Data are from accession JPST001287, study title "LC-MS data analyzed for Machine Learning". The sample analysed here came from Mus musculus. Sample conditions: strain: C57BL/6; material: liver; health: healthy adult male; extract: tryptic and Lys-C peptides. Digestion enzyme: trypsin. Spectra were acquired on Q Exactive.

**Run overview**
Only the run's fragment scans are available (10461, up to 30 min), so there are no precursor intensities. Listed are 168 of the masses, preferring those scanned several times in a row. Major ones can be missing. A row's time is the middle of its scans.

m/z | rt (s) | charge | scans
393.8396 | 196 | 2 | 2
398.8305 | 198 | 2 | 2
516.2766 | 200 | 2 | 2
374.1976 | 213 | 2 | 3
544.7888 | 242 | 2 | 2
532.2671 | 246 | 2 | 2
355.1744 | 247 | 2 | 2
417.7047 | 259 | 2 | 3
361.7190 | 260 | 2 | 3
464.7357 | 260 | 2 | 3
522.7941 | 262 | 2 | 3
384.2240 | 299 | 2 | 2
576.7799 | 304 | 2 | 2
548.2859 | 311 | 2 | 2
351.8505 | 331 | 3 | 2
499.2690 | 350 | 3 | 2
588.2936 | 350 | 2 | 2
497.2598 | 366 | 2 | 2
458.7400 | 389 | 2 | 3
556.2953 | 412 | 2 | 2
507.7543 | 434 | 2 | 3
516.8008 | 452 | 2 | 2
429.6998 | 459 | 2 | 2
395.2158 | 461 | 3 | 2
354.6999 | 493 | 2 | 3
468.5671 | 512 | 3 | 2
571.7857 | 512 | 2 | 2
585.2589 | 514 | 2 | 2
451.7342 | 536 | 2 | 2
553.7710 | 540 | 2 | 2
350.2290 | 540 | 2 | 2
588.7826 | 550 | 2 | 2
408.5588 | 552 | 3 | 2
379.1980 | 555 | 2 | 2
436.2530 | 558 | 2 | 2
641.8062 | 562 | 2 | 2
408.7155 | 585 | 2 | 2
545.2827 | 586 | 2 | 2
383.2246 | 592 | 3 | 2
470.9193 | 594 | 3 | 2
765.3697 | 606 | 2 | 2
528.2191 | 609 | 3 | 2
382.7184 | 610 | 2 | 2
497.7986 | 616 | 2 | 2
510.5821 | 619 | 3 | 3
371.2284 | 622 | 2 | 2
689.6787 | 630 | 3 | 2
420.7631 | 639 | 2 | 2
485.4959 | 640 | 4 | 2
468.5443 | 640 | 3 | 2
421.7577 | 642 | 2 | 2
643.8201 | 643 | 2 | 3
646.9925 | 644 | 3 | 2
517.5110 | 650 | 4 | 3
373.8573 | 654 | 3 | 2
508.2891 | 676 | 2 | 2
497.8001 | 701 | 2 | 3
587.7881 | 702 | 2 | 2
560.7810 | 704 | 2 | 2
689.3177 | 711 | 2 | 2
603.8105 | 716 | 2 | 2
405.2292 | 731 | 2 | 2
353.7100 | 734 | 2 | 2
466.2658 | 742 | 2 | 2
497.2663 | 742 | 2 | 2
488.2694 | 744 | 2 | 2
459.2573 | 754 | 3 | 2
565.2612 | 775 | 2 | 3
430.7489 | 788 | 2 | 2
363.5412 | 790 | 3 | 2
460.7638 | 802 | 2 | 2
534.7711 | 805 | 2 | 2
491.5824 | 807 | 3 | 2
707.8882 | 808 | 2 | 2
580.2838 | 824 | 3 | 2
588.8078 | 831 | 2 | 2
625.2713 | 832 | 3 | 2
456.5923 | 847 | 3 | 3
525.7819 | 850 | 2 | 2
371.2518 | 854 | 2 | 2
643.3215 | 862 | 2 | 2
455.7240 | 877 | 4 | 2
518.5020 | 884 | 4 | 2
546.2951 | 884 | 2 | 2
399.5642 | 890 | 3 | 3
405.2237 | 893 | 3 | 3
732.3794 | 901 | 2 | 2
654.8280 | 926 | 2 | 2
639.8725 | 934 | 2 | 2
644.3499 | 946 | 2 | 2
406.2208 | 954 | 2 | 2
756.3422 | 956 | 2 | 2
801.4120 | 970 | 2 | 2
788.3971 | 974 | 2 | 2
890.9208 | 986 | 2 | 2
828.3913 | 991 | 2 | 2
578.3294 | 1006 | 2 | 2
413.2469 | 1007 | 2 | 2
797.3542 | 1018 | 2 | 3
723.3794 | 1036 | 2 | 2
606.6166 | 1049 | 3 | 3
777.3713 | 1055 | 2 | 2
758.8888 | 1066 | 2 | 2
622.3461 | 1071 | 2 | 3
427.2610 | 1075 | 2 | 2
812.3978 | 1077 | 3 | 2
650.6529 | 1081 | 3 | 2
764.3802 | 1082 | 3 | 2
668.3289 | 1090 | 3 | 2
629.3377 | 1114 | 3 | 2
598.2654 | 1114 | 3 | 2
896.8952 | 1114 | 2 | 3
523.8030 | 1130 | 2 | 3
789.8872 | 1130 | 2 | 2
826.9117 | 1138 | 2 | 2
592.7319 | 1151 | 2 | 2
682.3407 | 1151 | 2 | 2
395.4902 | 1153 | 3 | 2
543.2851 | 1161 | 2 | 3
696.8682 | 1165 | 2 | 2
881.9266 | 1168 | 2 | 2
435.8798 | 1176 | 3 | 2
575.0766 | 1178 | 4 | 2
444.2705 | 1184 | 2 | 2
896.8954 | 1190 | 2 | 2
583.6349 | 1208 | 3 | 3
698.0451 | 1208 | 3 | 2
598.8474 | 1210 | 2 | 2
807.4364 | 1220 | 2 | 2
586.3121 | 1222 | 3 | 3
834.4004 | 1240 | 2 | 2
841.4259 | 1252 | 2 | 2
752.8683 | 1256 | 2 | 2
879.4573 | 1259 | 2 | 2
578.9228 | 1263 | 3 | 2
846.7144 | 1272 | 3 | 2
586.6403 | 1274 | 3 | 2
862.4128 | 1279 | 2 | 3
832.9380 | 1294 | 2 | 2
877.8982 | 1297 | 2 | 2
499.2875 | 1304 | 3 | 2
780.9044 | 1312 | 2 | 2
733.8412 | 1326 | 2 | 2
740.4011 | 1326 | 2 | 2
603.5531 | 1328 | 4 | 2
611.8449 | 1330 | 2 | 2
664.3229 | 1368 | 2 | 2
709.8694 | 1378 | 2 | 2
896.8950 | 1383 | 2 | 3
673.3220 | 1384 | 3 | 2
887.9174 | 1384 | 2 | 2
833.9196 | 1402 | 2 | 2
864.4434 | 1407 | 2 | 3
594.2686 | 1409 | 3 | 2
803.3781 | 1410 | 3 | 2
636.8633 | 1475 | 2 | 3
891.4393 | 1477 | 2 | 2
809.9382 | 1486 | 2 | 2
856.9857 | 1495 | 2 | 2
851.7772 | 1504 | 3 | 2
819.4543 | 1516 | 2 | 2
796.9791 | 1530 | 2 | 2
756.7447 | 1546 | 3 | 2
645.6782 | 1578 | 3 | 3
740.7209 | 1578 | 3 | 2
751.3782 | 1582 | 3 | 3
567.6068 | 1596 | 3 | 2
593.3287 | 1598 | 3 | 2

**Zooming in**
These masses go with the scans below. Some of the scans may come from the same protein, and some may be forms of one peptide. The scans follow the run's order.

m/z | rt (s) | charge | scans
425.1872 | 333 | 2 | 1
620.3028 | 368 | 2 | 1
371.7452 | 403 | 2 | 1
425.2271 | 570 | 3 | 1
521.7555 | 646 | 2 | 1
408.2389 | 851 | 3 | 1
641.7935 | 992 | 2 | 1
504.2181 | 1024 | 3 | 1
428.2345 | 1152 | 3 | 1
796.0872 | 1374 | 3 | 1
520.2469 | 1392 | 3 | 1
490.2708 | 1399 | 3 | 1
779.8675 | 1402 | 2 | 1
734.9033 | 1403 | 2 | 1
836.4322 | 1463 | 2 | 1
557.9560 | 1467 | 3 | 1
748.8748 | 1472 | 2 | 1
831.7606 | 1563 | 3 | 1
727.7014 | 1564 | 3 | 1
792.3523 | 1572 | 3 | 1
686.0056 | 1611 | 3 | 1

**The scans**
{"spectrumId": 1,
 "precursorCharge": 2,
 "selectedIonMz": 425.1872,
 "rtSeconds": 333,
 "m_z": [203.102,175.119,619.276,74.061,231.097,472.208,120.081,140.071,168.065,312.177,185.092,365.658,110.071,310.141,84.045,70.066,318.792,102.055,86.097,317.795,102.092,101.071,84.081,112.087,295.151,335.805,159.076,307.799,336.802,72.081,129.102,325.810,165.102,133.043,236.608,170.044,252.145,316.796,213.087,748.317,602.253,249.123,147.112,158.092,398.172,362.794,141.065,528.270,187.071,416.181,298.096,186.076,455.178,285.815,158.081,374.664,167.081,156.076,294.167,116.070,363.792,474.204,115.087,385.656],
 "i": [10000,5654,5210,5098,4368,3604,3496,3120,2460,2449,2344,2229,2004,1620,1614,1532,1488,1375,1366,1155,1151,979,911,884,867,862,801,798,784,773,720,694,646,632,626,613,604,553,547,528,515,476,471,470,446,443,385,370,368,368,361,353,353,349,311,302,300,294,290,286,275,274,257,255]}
What each peak is: 175.119 is y1 +R | 619.276 is y6 | 310.141 is y6 2+ | 748.317 is y7 +E | 374.664 is y7 2+ | 231.097 is b2 +TE | 158.092 is y1-NH3 | 602.253 is y6-NH3 | 365.658 is y7-H2O 2+ | 213.087 is b2-H2O | 74.061 is a1 | 203.102 is a2 | 416.181 is p-H2O 2+ | 159.076 is internal EG-CO | 187.071 is internal EG | 84.045 is imm. E-H2O | 102.055 is imm. E | 112.087 is imm. R-NH3
Peptide: TEGGNSER [0.80]
Protein: H-2 class II histocompatibility antigen, A-D beta chain (H2-Ab1, P01921), if the peptide is right

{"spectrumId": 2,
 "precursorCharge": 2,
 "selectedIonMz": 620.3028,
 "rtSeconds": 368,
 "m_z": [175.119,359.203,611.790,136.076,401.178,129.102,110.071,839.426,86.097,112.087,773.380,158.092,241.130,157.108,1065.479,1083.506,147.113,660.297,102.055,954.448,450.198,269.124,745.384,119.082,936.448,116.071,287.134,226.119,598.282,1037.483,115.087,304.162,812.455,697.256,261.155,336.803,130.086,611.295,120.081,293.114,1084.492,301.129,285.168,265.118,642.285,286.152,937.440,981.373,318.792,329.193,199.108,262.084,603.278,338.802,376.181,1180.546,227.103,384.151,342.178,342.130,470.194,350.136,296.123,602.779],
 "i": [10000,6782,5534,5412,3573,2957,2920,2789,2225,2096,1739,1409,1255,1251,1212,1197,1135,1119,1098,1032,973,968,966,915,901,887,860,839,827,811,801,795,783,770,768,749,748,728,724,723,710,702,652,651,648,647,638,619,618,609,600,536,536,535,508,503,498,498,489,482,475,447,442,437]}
What each peak is: 175.119 is y1 +R | 304.162 is y2 +E | 839.426 is y7 | 954.448 is y8 +D | 1083.506 is y9 +E | 286.152 is b2 +RE | 401.178 is b3 +D | 660.297 is b6 +SAT | 773.380 is b7 +L | 936.448 is b8 +Y | 1065.479 is b9 +E | 157.108 is y1-H2O | 158.092 is y1-NH3 | 287.134 is y2-NH3 | 450.198 is y3-NH3 | 937.440 is y8-NH3 | 269.124 is b2-NH3 | 384.151 is b3-NH3 | 470.194 is b4-H2O | 642.285 is b6-H2O | 745.384 is a7 | 611.295 is p-H2O 2+ | 611.790 is p-NH3 2+ | 265.118 is internal YE-CO | 293.114 is internal YE | 86.097 is imm. L/I | 102.055 is imm. E | 112.087 is imm. R-NH3 | 136.076 is imm. Y
Peptide: REDSATLYER [0.99]
Protein: Dimethylglycine dehydrogenase, mitochondrial (Dmgdh, Q9DBT9)

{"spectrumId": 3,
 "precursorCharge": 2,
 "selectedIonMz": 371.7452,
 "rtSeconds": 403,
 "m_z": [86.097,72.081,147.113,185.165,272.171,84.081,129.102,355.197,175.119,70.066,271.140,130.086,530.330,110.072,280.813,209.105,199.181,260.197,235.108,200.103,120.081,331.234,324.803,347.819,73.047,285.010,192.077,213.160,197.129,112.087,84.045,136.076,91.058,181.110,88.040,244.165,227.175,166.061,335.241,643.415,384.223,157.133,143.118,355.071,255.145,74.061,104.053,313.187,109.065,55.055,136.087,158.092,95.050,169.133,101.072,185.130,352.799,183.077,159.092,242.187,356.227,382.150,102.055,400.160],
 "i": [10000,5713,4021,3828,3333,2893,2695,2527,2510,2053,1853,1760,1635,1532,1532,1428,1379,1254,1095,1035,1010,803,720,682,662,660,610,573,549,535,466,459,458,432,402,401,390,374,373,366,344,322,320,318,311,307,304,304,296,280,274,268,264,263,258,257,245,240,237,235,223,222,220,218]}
What each peak is: 147.113 is y1 +K | 260.197 is y2 +L | 331.234 is y3 +A | 530.330 is y5 +AQ | 643.415 is y6 +I | 213.160 is b2 +VI | 129.102 is y1-H2O | 130.086 is y1-NH3 | 242.187 is y2-H2O | 185.165 is a2 | 157.133 is internal IA-CO | 185.130 is internal IA | 200.103 is internal AQ | 271.140 is internal AQA | 313.187 is internal IAQ | 384.223 is internal IAQA | 72.081 is imm. V | 84.045 is imm. Q-NH3 | 84.081 is imm. K-NH3 | 86.097 is imm. L/I | 101.072 is imm. Q
Peptide: VIAQALK [0.98]
Protein: 2-hydroxyacyl-CoA lyase 1 (Hacl1, Q9QXE0)

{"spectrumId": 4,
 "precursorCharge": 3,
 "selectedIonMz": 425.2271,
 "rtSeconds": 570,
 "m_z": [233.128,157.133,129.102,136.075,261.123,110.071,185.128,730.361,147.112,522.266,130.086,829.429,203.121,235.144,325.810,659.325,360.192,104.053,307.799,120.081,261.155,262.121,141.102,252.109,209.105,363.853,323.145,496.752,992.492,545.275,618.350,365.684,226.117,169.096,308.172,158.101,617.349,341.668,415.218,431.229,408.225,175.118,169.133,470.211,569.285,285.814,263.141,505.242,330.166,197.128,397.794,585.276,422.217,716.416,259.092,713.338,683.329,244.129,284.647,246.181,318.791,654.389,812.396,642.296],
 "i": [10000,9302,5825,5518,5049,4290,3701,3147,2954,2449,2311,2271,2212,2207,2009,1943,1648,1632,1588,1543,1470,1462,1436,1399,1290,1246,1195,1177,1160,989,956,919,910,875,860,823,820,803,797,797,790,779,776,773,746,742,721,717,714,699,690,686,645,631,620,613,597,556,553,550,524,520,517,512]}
What each peak is: 147.112 is y1 +K | 261.155 is y2 +N | 408.225 is y3 +F | 522.266 is y4 +N | 659.325 is y5 +H | 330.166 is y5 2+ | 730.361 is y6 +A | 365.684 is y6 2+ | 829.429 is y7 +V | 415.218 is y7 2+ | 992.492 is y8 +Y | 496.752 is y8 2+ | 545.275 is y9 2+ +P | 363.853 is y9 3+ | 185.128 is b2 +IA | 129.102 is y1-H2O | 130.086 is y1-NH3 | 244.129 is y2-NH3 | 505.242 is y4-NH3 | 642.296 is y5-NH3 | 713.338 is y6-NH3 | 812.396 is y7-NH3 | 157.133 is a2 | 141.102 is internal AP-CO | 169.096 is internal AP | 209.105 is internal AH | 233.128 is internal PY-CO | 235.144 is internal YV-CO | 252.109 is internal HN | 261.123 is internal PY | 263.141 is internal YV | 308.172 is internal VAH | 323.145 is internal AHN | 360.192 is internal PYV | 422.217 is internal VAHN | 431.229 is internal APYV | 470.211 is internal AHNF | 110.071 is imm. H | 120.081 is imm. F | 136.075 is imm. Y
Peptide: IAPYVAHNFNK [0.99]
Protein: Pyruvate carboxylase, mitochondrial (Pc, Q05920)

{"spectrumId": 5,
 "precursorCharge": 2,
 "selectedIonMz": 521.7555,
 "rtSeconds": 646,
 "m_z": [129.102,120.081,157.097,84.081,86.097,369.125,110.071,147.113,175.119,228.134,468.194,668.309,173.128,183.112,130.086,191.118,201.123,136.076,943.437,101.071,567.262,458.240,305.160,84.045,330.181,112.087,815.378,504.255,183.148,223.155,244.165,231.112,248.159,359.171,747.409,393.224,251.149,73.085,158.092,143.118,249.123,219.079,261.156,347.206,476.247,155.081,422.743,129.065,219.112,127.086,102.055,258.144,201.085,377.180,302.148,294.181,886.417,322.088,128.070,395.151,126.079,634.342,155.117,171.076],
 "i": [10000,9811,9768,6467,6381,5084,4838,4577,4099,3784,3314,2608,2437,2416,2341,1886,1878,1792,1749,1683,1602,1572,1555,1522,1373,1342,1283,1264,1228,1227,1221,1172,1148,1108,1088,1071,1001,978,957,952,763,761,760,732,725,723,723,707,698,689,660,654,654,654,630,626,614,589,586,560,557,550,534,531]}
What each peak is: 147.113 is y1 +K | 369.125 is y2 +C(cys) | 468.194 is y3 +V | 567.262 is y4 +V | 668.309 is y5 +T | 815.378 is y6 +F | 886.417 is y7 +A | 943.437 is y8 +G | 157.097 is b2 +VG | 228.134 is b3 +A | 476.247 is b5 +FT | 130.086 is y1-NH3 | 458.240 is b5-H2O | 129.102 is a2 | 101.071 is internal GA-CO | 129.065 is internal GA | 173.128 is internal TV-CO | 183.112 is internal TV-H2O | 191.118 is internal AF-CO | 201.123 is internal TV | 219.112 is internal AF | 231.112 is internal FT-H2O | 249.123 is internal FT | 322.088 is internal VC(cys) | 377.180 is internal GAFT | 84.081 is imm. K-NH3 | 120.081 is imm. F
Peptide: VGAFTVVC(cys)K [0.90]
Protein: Aspartate aminotransferase, mitochondrial (Got2, P05202)

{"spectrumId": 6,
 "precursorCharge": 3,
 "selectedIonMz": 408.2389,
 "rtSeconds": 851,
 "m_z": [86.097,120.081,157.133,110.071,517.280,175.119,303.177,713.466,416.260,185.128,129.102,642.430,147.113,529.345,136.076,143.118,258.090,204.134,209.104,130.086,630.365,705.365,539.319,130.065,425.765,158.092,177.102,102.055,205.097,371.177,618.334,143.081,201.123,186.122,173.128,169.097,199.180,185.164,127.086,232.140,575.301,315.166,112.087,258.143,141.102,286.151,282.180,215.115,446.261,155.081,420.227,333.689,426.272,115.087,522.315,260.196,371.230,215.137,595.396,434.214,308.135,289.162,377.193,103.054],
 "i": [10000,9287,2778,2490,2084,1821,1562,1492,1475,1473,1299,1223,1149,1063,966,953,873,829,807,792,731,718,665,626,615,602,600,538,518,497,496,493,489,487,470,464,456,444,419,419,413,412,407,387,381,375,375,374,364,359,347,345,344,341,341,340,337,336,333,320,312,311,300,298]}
What each peak is: 175.119 is y1 +R | 232.140 is y2 +G | 303.177 is y3 +A | 416.260 is y4 +I | 529.345 is y5 +I | 642.430 is y6 +L | 713.466 is y7 +A | 425.765 is y8 2+ +H | 205.097 is b2 +FG | 158.092 is y1-NH3 | 215.115 is y2-NH3 | 286.151 is y3-NH3 | 177.102 is a2 | 127.086 is internal GP-CO | 141.102 is internal PA-CO | 155.081 is internal GP | 157.133 is internal AL-CO | 169.097 is internal PA | 185.128 is internal AL | 209.104 is internal AH | 377.193 is internal PAHA | 86.097 is imm. L/I | 110.071 is imm. H | 112.087 is imm. R-NH3 | 120.081 is imm. F
Peptide: FGPAHALIIAGR [0.99]
Protein: Solute carrier family 2, facilitated glucose transporter member 2 (Slc2a2, P14246)

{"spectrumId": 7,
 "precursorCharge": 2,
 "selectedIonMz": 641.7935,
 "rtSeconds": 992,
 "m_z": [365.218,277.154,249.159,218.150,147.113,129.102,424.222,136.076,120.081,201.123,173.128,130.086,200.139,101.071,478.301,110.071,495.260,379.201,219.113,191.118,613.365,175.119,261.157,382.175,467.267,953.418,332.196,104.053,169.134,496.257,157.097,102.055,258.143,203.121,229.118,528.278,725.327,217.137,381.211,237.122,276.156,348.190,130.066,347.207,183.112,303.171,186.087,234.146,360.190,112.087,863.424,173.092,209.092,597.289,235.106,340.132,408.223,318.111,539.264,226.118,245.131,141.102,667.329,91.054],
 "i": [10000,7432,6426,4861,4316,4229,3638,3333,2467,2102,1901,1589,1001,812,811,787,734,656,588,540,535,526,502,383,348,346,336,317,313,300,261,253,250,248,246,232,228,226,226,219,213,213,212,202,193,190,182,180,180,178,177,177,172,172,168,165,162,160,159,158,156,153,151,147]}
What each peak is: 147.113 is y1 +K | 261.157 is y2 +N | 408.223 is y3 +F | 539.264 is y4 +M | 725.327 is y6 +GE | 953.418 is y8 +PM | 201.123 is b2 +TV | 129.102 is y1-H2O | 130.086 is y1-NH3 | 183.112 is b2-H2O | 173.128 is a2 | 318.111 is internal MGE | 102.055 is imm. E | 104.053 is imm. M | 120.081 is imm. F
Peptide: TVEPMGEMFNK [0.99]
Protein: Apolipoprotein A-IV (Apoa4, P06728)

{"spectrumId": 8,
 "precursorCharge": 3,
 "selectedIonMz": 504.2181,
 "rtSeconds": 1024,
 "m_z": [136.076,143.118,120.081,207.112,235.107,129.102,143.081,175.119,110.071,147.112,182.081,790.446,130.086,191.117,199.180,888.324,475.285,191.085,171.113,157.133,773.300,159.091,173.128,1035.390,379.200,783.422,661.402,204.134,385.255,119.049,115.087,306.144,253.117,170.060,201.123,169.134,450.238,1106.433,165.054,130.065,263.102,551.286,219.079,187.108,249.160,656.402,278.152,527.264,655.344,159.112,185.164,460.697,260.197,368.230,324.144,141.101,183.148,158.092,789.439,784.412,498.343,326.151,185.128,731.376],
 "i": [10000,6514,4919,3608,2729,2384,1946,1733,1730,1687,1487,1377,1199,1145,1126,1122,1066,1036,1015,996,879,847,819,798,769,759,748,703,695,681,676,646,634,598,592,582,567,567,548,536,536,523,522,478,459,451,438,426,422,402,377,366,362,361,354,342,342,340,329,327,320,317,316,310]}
What each peak is: 147.112 is y1 +K | 278.152 is y2 +M | 379.200 is y3 +T | 450.238 is y4 +A | 551.286 is y5 +T | 773.300 is y6 +C(cys) | 888.324 is y7 +D | 1035.390 is y8 +F | 1106.433 is y9 +A | 171.113 is b2 +GL | 129.102 is y1-H2O | 130.086 is y1-NH3 | 143.118 is a2 | 115.087 is internal AA-CO | 143.081 is internal AA | 207.112 is internal YA-CO | 235.107 is internal YA | 263.102 is internal FD | 306.144 is internal YAA | 120.081 is imm. F | 136.076 is imm. Y
Peptide: GLYAAFDC(cys)TATMK [0.90]
Protein: Pyruvate carboxylase, mitochondrial (Pc, Q05920)

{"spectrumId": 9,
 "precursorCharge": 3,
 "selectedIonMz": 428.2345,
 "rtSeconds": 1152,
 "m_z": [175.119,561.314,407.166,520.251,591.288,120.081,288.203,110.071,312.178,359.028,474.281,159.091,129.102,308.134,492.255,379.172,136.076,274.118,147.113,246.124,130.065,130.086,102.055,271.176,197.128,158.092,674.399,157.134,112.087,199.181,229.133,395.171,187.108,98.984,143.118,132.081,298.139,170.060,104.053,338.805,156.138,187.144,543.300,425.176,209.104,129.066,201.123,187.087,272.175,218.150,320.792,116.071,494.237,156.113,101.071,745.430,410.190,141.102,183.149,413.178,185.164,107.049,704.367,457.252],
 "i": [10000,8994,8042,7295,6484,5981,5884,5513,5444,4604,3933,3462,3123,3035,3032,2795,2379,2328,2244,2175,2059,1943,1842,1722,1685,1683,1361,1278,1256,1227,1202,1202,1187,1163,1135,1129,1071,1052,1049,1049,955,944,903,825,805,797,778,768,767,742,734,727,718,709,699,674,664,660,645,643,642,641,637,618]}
What each peak is: 175.119 is y1 +R | 288.203 is y2 +L | 474.281 is y3 +W | 561.314 is y4 +S | 674.399 is y5 +I | 745.430 is y6 +A | 425.176 is b4 | 158.092 is y1-NH3 | 271.176 is y2-NH3 | 457.252 is y3-NH3 | 229.133 is y3-NH3 2+ | 543.300 is y4-H2O | 407.166 is b4-H2O | 520.251 is b5-H2O | 591.288 is b6-H2O | 704.367 is b7-H2O | 102.055 is a1 | 201.123 is internal IS | 209.104 is internal AH | 246.124 is internal SW-CO | 274.118 is internal SW | 110.071 is imm. H | 112.087 is imm. R-NH3 | 159.091 is imm. W
Peptide: ESAHLAISWLR [0.99]
Protein: Lon protease homolog 2, peroxisomal (Lonp2, Q9DBN5)

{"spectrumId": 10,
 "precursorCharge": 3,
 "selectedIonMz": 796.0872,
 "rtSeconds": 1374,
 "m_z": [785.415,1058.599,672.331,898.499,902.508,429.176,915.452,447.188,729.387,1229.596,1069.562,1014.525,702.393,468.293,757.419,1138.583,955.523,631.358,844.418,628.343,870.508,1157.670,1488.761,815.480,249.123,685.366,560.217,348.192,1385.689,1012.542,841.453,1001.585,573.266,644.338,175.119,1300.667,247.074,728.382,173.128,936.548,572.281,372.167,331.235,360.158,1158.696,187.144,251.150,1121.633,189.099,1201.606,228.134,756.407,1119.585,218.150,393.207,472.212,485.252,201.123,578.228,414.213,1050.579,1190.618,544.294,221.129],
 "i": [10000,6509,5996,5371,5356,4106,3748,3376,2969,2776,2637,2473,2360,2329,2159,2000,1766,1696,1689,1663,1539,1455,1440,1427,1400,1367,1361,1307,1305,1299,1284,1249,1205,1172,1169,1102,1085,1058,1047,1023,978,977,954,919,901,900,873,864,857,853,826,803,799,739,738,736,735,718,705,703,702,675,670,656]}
What each peak is: 218.150 is y2 +AK | 331.235 is y3 +L | 468.293 is y4 +H | 631.358 is y5 +Y | 702.393 is y6 +A | 815.480 is y7 +L | 902.508 is y8 +S | 1001.585 is y9 +V | 1058.599 is y10 +G | 1157.670 is y11 +V | 1488.761 is y15 | 472.212 is b4 | 573.266 is b5 +T | 672.331 is b6 +V | 785.415 is b7 +I | 393.207 is b7 2+ | 898.499 is b8 +I | 955.523 is b9 +G | 1012.542 is b10 +G | 1069.562 is b11 +G | 1229.596 is b12 +C(cam) | 1385.689 is b14 +VG | 201.123 is y2-NH3 | 685.366 is y6-NH3 | 1300.667 is y12-NH3 | 644.338 is a6 | 757.419 is a7 | 870.508 is a8 | 1201.606 is a12 | 228.134 is internal IGG | 251.150 is internal HL | 348.192 is internal LAY | 372.167 is internal AYH | 414.213 is internal YHL | 485.252 is internal LAYH
Peptide: DRAETVIIGGGC(cam)VGVSLAYHLAK [0.99]
Protein: Dimethylglycine dehydrogenase, mitochondrial (Dmgdh, Q9DBT9)

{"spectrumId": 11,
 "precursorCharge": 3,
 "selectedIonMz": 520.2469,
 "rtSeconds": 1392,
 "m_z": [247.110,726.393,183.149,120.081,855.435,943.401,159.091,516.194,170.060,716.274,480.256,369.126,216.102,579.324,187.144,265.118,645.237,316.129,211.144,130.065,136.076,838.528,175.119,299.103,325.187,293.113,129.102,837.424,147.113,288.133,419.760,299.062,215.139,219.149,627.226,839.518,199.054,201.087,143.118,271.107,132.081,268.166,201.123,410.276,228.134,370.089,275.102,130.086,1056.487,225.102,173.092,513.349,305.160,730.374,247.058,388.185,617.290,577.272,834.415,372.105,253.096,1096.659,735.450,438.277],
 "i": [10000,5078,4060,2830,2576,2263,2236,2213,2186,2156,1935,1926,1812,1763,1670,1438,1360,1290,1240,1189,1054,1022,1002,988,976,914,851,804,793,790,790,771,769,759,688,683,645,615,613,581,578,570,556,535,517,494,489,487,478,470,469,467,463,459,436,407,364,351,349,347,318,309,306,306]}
What each peak is: 147.113 is y1 +K | 369.126 is y2 +C(cys) | 516.194 is y3 +F | 645.237 is y4 +E | 716.274 is y5 +A | 943.401 is y8 +GGL | 1056.487 is y9 +I | 577.272 is y10 2+ +P | 293.113 is b2 +EY | 730.374 is b7 | 129.102 is y1-H2O | 130.086 is y1-NH3 | 627.226 is y4-H2O | 275.102 is b2-H2O | 388.185 is b3-H2O | 265.118 is a2 | 228.134 is internal IGG | 268.166 is internal PIG | 325.187 is internal PIGG | 120.081 is imm. F | 136.076 is imm. Y
Peptide: EYLPIGGLAEFC(cys)K [0.90]
Protein: Aspartate aminotransferase, mitochondrial (Got2, P05202)

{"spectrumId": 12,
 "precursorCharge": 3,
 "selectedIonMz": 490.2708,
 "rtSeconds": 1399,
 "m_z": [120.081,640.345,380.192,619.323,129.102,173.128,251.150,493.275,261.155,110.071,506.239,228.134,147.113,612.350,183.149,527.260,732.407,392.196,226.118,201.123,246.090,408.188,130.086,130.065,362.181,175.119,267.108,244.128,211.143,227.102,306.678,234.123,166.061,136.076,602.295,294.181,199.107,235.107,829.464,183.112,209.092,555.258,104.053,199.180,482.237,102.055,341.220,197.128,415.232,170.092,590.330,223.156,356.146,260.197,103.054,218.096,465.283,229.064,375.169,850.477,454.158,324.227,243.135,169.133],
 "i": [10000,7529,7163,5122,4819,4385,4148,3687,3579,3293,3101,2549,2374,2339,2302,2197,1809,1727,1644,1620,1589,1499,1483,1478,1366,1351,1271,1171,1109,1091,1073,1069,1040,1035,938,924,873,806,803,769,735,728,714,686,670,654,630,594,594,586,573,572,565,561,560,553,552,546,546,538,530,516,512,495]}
What each peak is: 147.113 is y1 +K | 261.155 is y2 +N | 392.196 is y3 +M | 506.239 is y4 +N | 619.323 is y5 +L | 732.407 is y6 +L | 829.464 is y7 +P | 415.232 is y7 2+ | 251.150 is b2 +IH | 380.192 is b3 +E | 493.275 is b4 +L | 640.345 is b5 +F | 850.477 is b7 +PL | 129.102 is y1-H2O | 130.086 is y1-NH3 | 244.128 is y2-NH3 | 375.169 is y3-NH3 | 602.295 is y5-NH3 | 362.181 is b3-H2O | 223.156 is a2 | 465.283 is a4 | 612.350 is a5 | 183.149 is internal PL-CO | 211.143 is internal PL | 218.096 is internal NM-CO | 228.134 is internal LN | 243.135 is internal EL | 246.090 is internal NM | 267.108 is internal HE | 324.227 is internal PLL | 341.220 is internal LLN | 527.260 is internal HELF | 102.055 is imm. E | 104.053 is imm. M | 110.071 is imm. H | 120.081 is imm. F
Peptide: IHELFPLLNMNK [0.99]
Protein: Dimethylglycine dehydrogenase, mitochondrial (Dmgdh, Q9DBT9)

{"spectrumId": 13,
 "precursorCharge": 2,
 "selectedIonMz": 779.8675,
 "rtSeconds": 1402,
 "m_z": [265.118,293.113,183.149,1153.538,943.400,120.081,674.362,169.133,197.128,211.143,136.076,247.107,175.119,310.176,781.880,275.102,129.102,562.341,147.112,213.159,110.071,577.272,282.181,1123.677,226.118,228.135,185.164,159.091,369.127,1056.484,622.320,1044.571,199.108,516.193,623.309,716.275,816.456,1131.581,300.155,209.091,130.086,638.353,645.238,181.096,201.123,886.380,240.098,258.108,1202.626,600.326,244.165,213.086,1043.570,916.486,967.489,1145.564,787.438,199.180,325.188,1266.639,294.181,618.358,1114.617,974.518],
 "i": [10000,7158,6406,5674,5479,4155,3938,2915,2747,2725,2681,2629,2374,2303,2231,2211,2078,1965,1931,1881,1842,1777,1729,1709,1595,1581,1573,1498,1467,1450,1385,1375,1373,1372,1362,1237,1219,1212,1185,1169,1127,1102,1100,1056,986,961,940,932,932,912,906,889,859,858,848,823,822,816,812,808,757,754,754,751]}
The same neutral mass as scan 11, in a different charge state and at about the same time. The peaks in common include that scan's y1, y2, y3, y4, y5, y8, y9 and y10 2+.
What each peak is: 147.112 is y1 +K | 369.127 is y2 +C(cys) | 516.193 is y3 +F | 645.238 is y4 +E | 716.275 is y5 +A | 886.380 is y7 +GL | 943.400 is y8 +G | 1056.484 is y9 +I | 1153.538 is y10 +P | 577.272 is y10 2+ | 293.113 is b2 +EY | 129.102 is y1-H2O | 130.086 is y1-NH3 | 275.102 is b2-H2O | 265.118 is a2 | 183.149 is internal LP-CO | 211.143 is internal LP | 228.135 is internal IGG | 325.188 is internal PIGG | 120.081 is imm. F | 136.076 is imm. Y
Peptide: EYLPIGGLAEFC(cys)K [0.90]
Protein: Aspartate aminotransferase, mitochondrial (Got2, P05202)

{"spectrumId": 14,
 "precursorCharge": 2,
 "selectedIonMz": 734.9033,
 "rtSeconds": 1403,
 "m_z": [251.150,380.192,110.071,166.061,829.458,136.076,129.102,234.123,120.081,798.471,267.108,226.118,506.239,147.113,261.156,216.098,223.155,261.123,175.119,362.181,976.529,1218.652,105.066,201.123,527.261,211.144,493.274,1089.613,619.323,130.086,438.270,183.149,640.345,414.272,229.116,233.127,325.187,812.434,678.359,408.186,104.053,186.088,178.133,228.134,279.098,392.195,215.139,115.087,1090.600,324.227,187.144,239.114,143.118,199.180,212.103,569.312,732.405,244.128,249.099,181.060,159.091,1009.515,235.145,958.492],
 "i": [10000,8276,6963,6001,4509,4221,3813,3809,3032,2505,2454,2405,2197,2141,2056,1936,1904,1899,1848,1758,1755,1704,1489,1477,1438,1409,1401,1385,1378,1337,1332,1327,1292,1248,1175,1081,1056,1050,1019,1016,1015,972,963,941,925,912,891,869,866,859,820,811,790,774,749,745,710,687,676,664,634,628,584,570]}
The same neutral mass as scan 12, in a different charge state and at about the same time. Shared peaks include scan 12's b5, y1, y2, y3, y4, y5, y6 and y7.
What each peak is: 147.113 is y1 +K | 261.156 is y2 +N | 392.195 is y3 +M | 506.239 is y4 +N | 619.323 is y5 +L | 732.405 is y6 +L | 829.458 is y7 +P | 976.529 is y8 +F | 1089.613 is y9 +L | 1218.652 is y10 +E | 678.359 is y11 2+ +H | 251.150 is b2 +IH | 380.192 is b3 +E | 493.274 is b4 +L | 640.345 is b5 +F | 129.102 is y1-H2O | 130.086 is y1-NH3 | 244.128 is y2-NH3 | 812.434 is y7-NH3 | 362.181 is b3-H2O | 223.155 is a2 | 183.149 is internal PL-CO | 211.144 is internal PL | 228.134 is internal LN | 239.114 is internal HE-CO | 249.099 is internal HE-H2O | 267.108 is internal HE | 324.227 is internal PLL | 438.270 is internal PLLN | 527.261 is internal HELF | 569.312 is internal PLLNM | 104.053 is imm. M | 110.071 is imm. H | 120.081 is imm. F
Peptide: IHELFPLLNMNK [0.99]
Protein: Dimethylglycine dehydrogenase, mitochondrial (Dmgdh, Q9DBT9)

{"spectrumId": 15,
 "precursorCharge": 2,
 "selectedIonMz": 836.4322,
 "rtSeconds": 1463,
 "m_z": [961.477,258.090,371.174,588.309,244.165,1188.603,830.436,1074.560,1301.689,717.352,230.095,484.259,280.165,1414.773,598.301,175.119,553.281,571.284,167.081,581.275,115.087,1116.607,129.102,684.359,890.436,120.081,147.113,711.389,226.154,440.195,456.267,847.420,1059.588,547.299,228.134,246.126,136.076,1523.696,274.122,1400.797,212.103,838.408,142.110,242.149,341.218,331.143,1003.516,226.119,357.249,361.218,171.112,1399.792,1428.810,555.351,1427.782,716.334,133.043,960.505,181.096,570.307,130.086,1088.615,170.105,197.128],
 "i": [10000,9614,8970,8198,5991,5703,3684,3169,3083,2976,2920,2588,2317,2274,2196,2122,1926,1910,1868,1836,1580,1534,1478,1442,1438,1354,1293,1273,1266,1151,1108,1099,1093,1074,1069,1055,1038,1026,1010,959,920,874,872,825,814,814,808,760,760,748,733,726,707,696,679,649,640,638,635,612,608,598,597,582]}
What each peak is: 175.119 is y1 +R | 588.309 is y5 | 717.352 is y6 +E | 830.436 is y7 +I | 961.477 is y8 +M | 1074.560 is y9 +I | 1188.603 is y10 +N | 1301.689 is y11 +L | 1414.773 is y12 +L | 258.090 is b2 +PC(cam) | 371.174 is b3 +L | 484.259 is b4 +L | 598.301 is b5 +N | 711.389 is b6 +I | 571.284 is y5-NH3 | 581.275 is b5-NH3 | 230.095 is a2 | 456.267 is a4 | 570.307 is a5 | 226.119 is internal PQ | 228.134 is internal LN | 246.126 is internal C(cam)L-CO | 274.122 is internal C(cam)L | 341.218 is internal LLN | 133.043 is imm. C(cam)
Peptide: PC(cam)LLNIMIEPQSTR [0.99]
Protein: 2-hydroxyacyl-CoA lyase 1 (Hacl1, Q9QXE0)

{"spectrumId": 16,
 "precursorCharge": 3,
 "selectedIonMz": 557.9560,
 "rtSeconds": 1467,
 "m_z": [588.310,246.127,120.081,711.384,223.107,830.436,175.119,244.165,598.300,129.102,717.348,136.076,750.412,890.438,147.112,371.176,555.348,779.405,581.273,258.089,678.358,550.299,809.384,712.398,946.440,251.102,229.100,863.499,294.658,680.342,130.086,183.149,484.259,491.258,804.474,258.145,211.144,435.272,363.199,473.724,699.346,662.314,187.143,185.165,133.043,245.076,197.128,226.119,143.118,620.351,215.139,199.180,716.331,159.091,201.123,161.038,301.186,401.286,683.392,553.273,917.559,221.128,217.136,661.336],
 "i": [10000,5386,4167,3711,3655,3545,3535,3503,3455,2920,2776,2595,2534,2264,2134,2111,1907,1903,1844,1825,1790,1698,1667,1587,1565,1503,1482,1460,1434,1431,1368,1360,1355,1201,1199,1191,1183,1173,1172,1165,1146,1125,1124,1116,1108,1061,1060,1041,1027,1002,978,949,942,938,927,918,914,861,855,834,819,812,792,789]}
Same neutral mass as scan 15, at another charge and at about the same time. Shared peaks include that scan's b3, b4, b5, b6, y1, y5, y6 and y7.
What each peak is: 175.119 is y1 +R | 363.199 is y3 +ST | 491.258 is y4 +Q | 588.310 is y5 +P | 294.658 is y5 2+ | 717.348 is y6 +E | 830.436 is y7 +I | 258.089 is b2 +PC(cam) | 371.176 is b3 +L | 484.259 is b4 +L | 598.300 is b5 +N | 711.384 is b6 +I | 699.346 is y6-H2O | 581.273 is b5-NH3 | 683.392 is a6 | 133.043 is imm. C(cam)
Peptide: PC(cam)LLNIMIEPQSTR [0.99]
Protein: 2-hydroxyacyl-CoA lyase 1 (Hacl1, Q9QXE0)

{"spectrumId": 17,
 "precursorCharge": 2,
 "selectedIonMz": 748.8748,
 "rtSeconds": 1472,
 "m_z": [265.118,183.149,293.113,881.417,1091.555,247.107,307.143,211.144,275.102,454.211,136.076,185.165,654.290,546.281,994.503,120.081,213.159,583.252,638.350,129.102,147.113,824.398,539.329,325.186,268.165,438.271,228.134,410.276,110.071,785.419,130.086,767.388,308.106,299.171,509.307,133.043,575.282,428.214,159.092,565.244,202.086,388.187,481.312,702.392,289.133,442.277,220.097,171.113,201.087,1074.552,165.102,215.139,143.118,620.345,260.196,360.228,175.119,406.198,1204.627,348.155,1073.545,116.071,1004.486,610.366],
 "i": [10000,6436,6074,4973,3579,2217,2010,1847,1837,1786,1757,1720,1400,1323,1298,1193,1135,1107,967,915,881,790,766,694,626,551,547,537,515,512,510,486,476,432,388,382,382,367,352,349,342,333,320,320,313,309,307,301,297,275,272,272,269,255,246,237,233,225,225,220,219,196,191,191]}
Compared with scan 11, the neutral mass is about 61.98 Da lighter. Recurring here: that scan's b2 and y1. Moved by the same mass: that scan's y2 to 307.143, y3 to 454.211, y4 to 583.252, y5 to 654.290, y8 to 881.417.
What each peak is: 147.113 is y1 +K | 307.143 is y2 +C(cam) | 454.211 is y3 +F | 583.252 is y4 +E | 654.290 is y5 +A | 824.398 is y7 +GL | 881.417 is y8 +G | 994.503 is y9 +I | 1091.555 is y10 +P | 546.281 is y10 2+ | 1204.627 is y11 +L | 293.113 is b2 +EY | 406.198 is b3 +L | 129.102 is y1-H2O | 130.086 is y1-NH3 | 289.133 is y2-H2O | 565.244 is y4-H2O | 1073.545 is y10-H2O | 275.102 is b2-H2O | 388.187 is b3-H2O | 265.118 is a2 | 143.118 is internal IG-CO | 171.113 is internal IG | 183.149 is internal LP-CO | 201.087 is internal AE | 211.144 is internal LP | 228.134 is internal IGG | 268.165 is internal PIG | 299.171 is internal GGLA | 308.106 is internal FC(cam) | 325.186 is internal PIGG | 348.155 is internal AEF | 438.271 is internal PIGGL | 509.307 is internal PIGGLA | 120.081 is imm. F | 133.043 is imm. C(cam) | 136.076 is imm. Y | 1074.552 is y10-H2O isotope
Peptide: EYLPIGGLAEFC(cam)K [0.99]
Protein: Aspartate aminotransferase, mitochondrial (Got2, P05202)

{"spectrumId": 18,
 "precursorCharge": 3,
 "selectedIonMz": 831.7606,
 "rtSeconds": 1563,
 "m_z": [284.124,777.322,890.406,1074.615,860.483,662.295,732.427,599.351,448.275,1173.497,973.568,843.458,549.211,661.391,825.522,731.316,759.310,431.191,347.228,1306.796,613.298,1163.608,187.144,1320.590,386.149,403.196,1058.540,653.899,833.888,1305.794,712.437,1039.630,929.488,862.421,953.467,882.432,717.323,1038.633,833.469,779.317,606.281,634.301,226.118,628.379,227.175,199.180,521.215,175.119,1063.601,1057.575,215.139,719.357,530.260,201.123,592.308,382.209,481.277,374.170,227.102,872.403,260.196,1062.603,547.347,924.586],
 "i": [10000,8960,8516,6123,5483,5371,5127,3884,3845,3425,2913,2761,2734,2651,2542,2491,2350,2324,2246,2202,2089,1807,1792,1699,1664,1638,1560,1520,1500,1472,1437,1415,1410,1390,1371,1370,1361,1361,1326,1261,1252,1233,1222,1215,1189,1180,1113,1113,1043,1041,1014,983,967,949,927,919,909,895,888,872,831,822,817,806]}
What each peak is: 260.196 is y2 +IK | 347.228 is y3 +S | 448.275 is y4 +T | 547.347 is y5 +V | 661.391 is y6 +N | 732.427 is y7 +A | 860.483 is y8 +Q | 973.568 is y9 +L | 1074.615 is y10 +T | 226.118 is b3 +PGA | 386.149 is b4 +C(cam) | 549.211 is b5 +Y | 662.295 is b6 +I | 777.322 is b7 +D | 890.406 is b8 +I | 1320.590 is b12 | 843.458 is y8-NH3 | 759.310 is b7-H2O | 872.403 is b8-H2O | 521.215 is a5 | 634.301 is a6 | 187.144 is internal TL-CO | 201.123 is internal VT | 215.139 is internal TL | 284.124 is internal PAD | 431.191 is internal PADF | 530.260 is internal PADFV
Peptide: PGAC(cam)YIDIPADFVTLQANVTSIK [0.99]
Protein: 2-hydroxyacyl-CoA lyase 1 (Hacl1, Q9QXE0)

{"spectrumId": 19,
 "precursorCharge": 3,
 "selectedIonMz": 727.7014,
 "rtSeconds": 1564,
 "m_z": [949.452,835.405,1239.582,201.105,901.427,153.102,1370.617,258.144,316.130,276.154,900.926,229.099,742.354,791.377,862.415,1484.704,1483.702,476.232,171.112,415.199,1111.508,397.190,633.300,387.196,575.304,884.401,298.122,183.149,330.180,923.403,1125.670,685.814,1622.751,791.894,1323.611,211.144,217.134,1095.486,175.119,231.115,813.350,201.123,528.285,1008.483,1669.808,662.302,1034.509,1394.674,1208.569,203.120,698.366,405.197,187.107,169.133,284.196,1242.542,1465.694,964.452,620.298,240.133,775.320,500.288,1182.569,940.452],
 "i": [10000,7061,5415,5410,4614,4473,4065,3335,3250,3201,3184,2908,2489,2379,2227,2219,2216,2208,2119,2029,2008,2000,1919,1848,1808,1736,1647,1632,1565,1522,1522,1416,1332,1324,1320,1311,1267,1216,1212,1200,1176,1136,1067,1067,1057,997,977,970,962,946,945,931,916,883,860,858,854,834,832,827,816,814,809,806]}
What each peak is: 276.154 is y2 +EK | 405.197 is y3 +E | 476.232 is y4 +A | 575.304 is y5 +V | 813.350 is y7 +SE(na) | 884.401 is y8 +A | 1111.508 is y10 +NI | 1182.569 is y11 +A | 1239.582 is y12 +G | 620.298 is y12 2+ | 1370.617 is y13 +M | 685.814 is y13 2+ | 1483.702 is y14 +L | 742.354 is y14 2+ | 791.894 is y15 2+ +V | 1669.808 is y16 +S | 835.405 is y16 2+ | 900.926 is y17 2+ +M | 949.452 is y18 2+ +P | 633.300 is y18 3+ | 1034.509 is y20 2+ +GI | 171.112 is b2 +LG | 284.196 is b3 +I | 258.144 is y2-H2O | 1465.694 is y14-H2O | 940.452 is y18-H2O 2+ | 153.102 is b2-H2O | 183.149 is internal IP-CO | 187.107 is internal SV | 201.105 is internal PM-CO | 211.144 is internal IP | 229.099 is internal PM | 298.122 is internal PMS-H2O | 316.130 is internal PMS | 415.199 is internal PMSV | 528.285 is internal PMSVL | 901.427 is y17 2+ isotope | 1484.704 is y14 isotope
Peptide: LGIPMSVLMGANIASEVAEEK with a sodium ion in place of a proton (+21.982 Da); the site is not settled [0.90]
Protein: Glycerol-3-phosphate dehydrogenase [NAD(+)], cytoplasmic (Gpd1, P13707)

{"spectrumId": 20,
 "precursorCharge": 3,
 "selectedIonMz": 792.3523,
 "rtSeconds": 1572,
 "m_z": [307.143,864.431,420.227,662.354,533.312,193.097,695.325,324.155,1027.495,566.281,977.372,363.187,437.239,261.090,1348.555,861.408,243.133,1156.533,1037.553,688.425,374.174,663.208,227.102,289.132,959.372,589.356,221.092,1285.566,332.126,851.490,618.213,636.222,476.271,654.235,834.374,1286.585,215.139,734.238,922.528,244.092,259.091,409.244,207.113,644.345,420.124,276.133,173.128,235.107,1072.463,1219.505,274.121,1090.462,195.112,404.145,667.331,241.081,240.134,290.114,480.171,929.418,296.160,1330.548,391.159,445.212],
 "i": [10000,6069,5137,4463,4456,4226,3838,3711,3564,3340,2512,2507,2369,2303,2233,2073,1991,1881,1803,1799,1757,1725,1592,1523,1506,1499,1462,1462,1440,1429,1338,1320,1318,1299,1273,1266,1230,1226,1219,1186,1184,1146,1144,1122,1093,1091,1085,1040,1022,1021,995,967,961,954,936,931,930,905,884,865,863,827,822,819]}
What each peak is: 307.143 is y2 +C(cam)K | 420.227 is y3 +L | 533.312 is y4 +L | 662.354 is y5 +E | 864.431 is y7 +AM | 1027.495 is y8 +Y | 1156.533 is y9 +E | 1285.566 is y10 +E | 861.408 is y14 2+ | 221.092 is b2 +GY | 480.171 is b5 +GDS | 654.235 is b7 +SS | 977.372 is b10 +PPE | 1090.462 is b11 +I | 1219.505 is b12 +E | 1348.555 is b13 +E | 289.132 is y2-H2O | 290.114 is y2-NH3 | 644.345 is y5-H2O | 636.222 is b7-H2O | 959.372 is b10-H2O | 1072.463 is b11-H2O | 1330.548 is b13-H2O | 193.097 is a2 | 195.112 is internal PP | 207.113 is internal YA-CO | 215.139 is internal EI-CO | 227.102 is internal PE | 235.107 is internal YA | 241.081 is internal EE-H2O | 243.133 is internal EI | 259.091 is internal EE | 261.090 is internal ME | 274.121 is internal LC(cam) | 324.155 is internal PPE | 332.126 is internal AME | 374.174 is internal MEL | 437.239 is internal PPEI | 445.212 is internal AMEL | 566.281 is internal PPEIE | 695.325 is internal PPEIEE
Peptide: GYGDSSSPPEIEEYAMELLC(cam)K [0.99]
Protein: Bifunctional epoxide hydrolase 2 (Ephx2, P34914)

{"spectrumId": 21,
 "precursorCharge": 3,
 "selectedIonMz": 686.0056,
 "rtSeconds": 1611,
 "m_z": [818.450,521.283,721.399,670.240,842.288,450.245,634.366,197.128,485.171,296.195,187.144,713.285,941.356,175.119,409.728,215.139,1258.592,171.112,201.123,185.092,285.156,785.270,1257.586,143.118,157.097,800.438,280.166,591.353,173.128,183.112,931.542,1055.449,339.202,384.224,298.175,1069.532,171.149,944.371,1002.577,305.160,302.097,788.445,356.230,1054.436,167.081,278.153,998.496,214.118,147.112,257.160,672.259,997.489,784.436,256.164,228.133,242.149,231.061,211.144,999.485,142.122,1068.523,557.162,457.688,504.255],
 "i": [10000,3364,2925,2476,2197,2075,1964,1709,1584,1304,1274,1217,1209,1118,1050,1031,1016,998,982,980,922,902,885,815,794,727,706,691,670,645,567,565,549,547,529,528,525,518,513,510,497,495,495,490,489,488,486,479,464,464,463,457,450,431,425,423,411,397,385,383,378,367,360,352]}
What each peak is: 175.119 is y1 +R | 450.245 is y4 +GAF | 521.283 is y5 +A | 634.366 is y6 +I | 721.399 is y7 +S | 818.450 is y8 +P | 409.728 is y8 2+ | 931.542 is y9 +L | 1002.577 is y10 +A | 171.112 is b2 +VA | 242.149 is b3 +A | 557.162 is b5 +FD(fe) | 670.240 is b6 +L | 785.270 is b7 +D | 842.288 is b8 +G | 941.356 is b9 +V | 1054.436 is b10 +L | 305.160 is y2-NH3 | 504.255 is y5-NH3 | 800.438 is y8-H2O | 143.118 is a2 | 157.097 is internal GV | 167.081 is internal PS-H2O | 173.128 is internal SI-CO | 183.112 is internal SI-H2O | 185.092 is internal PS | 201.123 is internal SI | 211.144 is internal LP | 280.166 is internal LPS-H2O | 298.175 is internal LPS
Peptide: VAAFDLDGVLALPSIAGAFR, carrying an iron(III) ion in place of three protons (+52.911 Da) at an undetermined site [0.90]
Protein: Bifunctional epoxide hydrolase 2 (Ephx2, P34914)

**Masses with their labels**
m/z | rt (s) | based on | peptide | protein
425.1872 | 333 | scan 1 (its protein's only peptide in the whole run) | TEGGNSER (uncertain) | H2-Ab1, if the peptide is right (rests on one peptide)
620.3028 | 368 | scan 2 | REDSATLYER | Dmgdh
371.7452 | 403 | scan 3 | VIAQALK | Hacl1
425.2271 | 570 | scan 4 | IAPYVAHNFNK | Pc
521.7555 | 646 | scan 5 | VGAFTVVC(cys)K | Got2
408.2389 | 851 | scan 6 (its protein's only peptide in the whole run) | FGPAHALIIAGR | Slc2a2 (rests on one peptide)
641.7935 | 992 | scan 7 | TVEPMGEMFNK | Apoa4
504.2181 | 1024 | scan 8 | GLYAAFDC(cys)TATMK | Pc
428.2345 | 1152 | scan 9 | ESAHLAISWLR | Lonp2
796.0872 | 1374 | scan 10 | DRAETVIIGGGC(cam)VGVSLAYHLAK | Dmgdh
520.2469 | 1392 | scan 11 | EYLPIGGLAEFC(cys)K | Got2
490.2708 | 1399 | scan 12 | IHELFPLLNMNK | Dmgdh
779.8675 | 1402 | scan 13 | EYLPIGGLAEFC(cys)K | Got2
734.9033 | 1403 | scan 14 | IHELFPLLNMNK | Dmgdh
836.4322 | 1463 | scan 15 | PC(cam)LLNIMIEPQSTR | Hacl1
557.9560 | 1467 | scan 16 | PC(cam)LLNIMIEPQSTR | Hacl1
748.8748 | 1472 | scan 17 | EYLPIGGLAEFC(cam)K | Got2
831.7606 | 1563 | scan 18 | PGAC(cam)YIDIPADFVTLQANVTSIK | Hacl1
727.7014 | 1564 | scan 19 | LGIPMSVLMGANIASEVAEEK plus a sodium ion in place of a proton (+21.982 Da), site not determined | Gpd1
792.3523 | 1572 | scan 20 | GYGDSSSPPEIEEYAMELLC(cam)K | Ephx2
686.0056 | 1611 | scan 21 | VAAFDLDGVLALPSIAGAFR + an iron(III) ion in place of three protons (+52.911 Da) (site open) | Ephx2

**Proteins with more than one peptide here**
- Scans 2, 10, 12 and 14: 3 peptides of Dimethylglycine dehydrogenase, mitochondrial (Dmgdh, Q9DBT9). These scans cover residues 41-63, 162-173 and 681-690 of its 869 residues.
- Scans 3, 15, 16 and 18: 3 peptides of 2-hydroxyacyl-CoA lyase 1 (Hacl1, Q9QXE0). These scans cover residues 22-28, 166-188 and 555-568 of its 581 residues.
- Scans 4 and 8: 2 peptides of Pyruvate carboxylase, mitochondrial (Pc, Q05920). These scans cover residues 590-600 and 843-855 of its 1178 residues.
- Scans 5, 11, 13 and 17: 2 peptides of Aspartate aminotransferase, mitochondrial (Got2, P05202). These scans cover residues 95-107 and 288-296 of its 430 residues.
- Scans 20 and 21: 2 peptides of Bifunctional epoxide hydrolase 2 (Ephx2, P34914). These scans cover residues 5-24 and 293-313 of its 554 residues.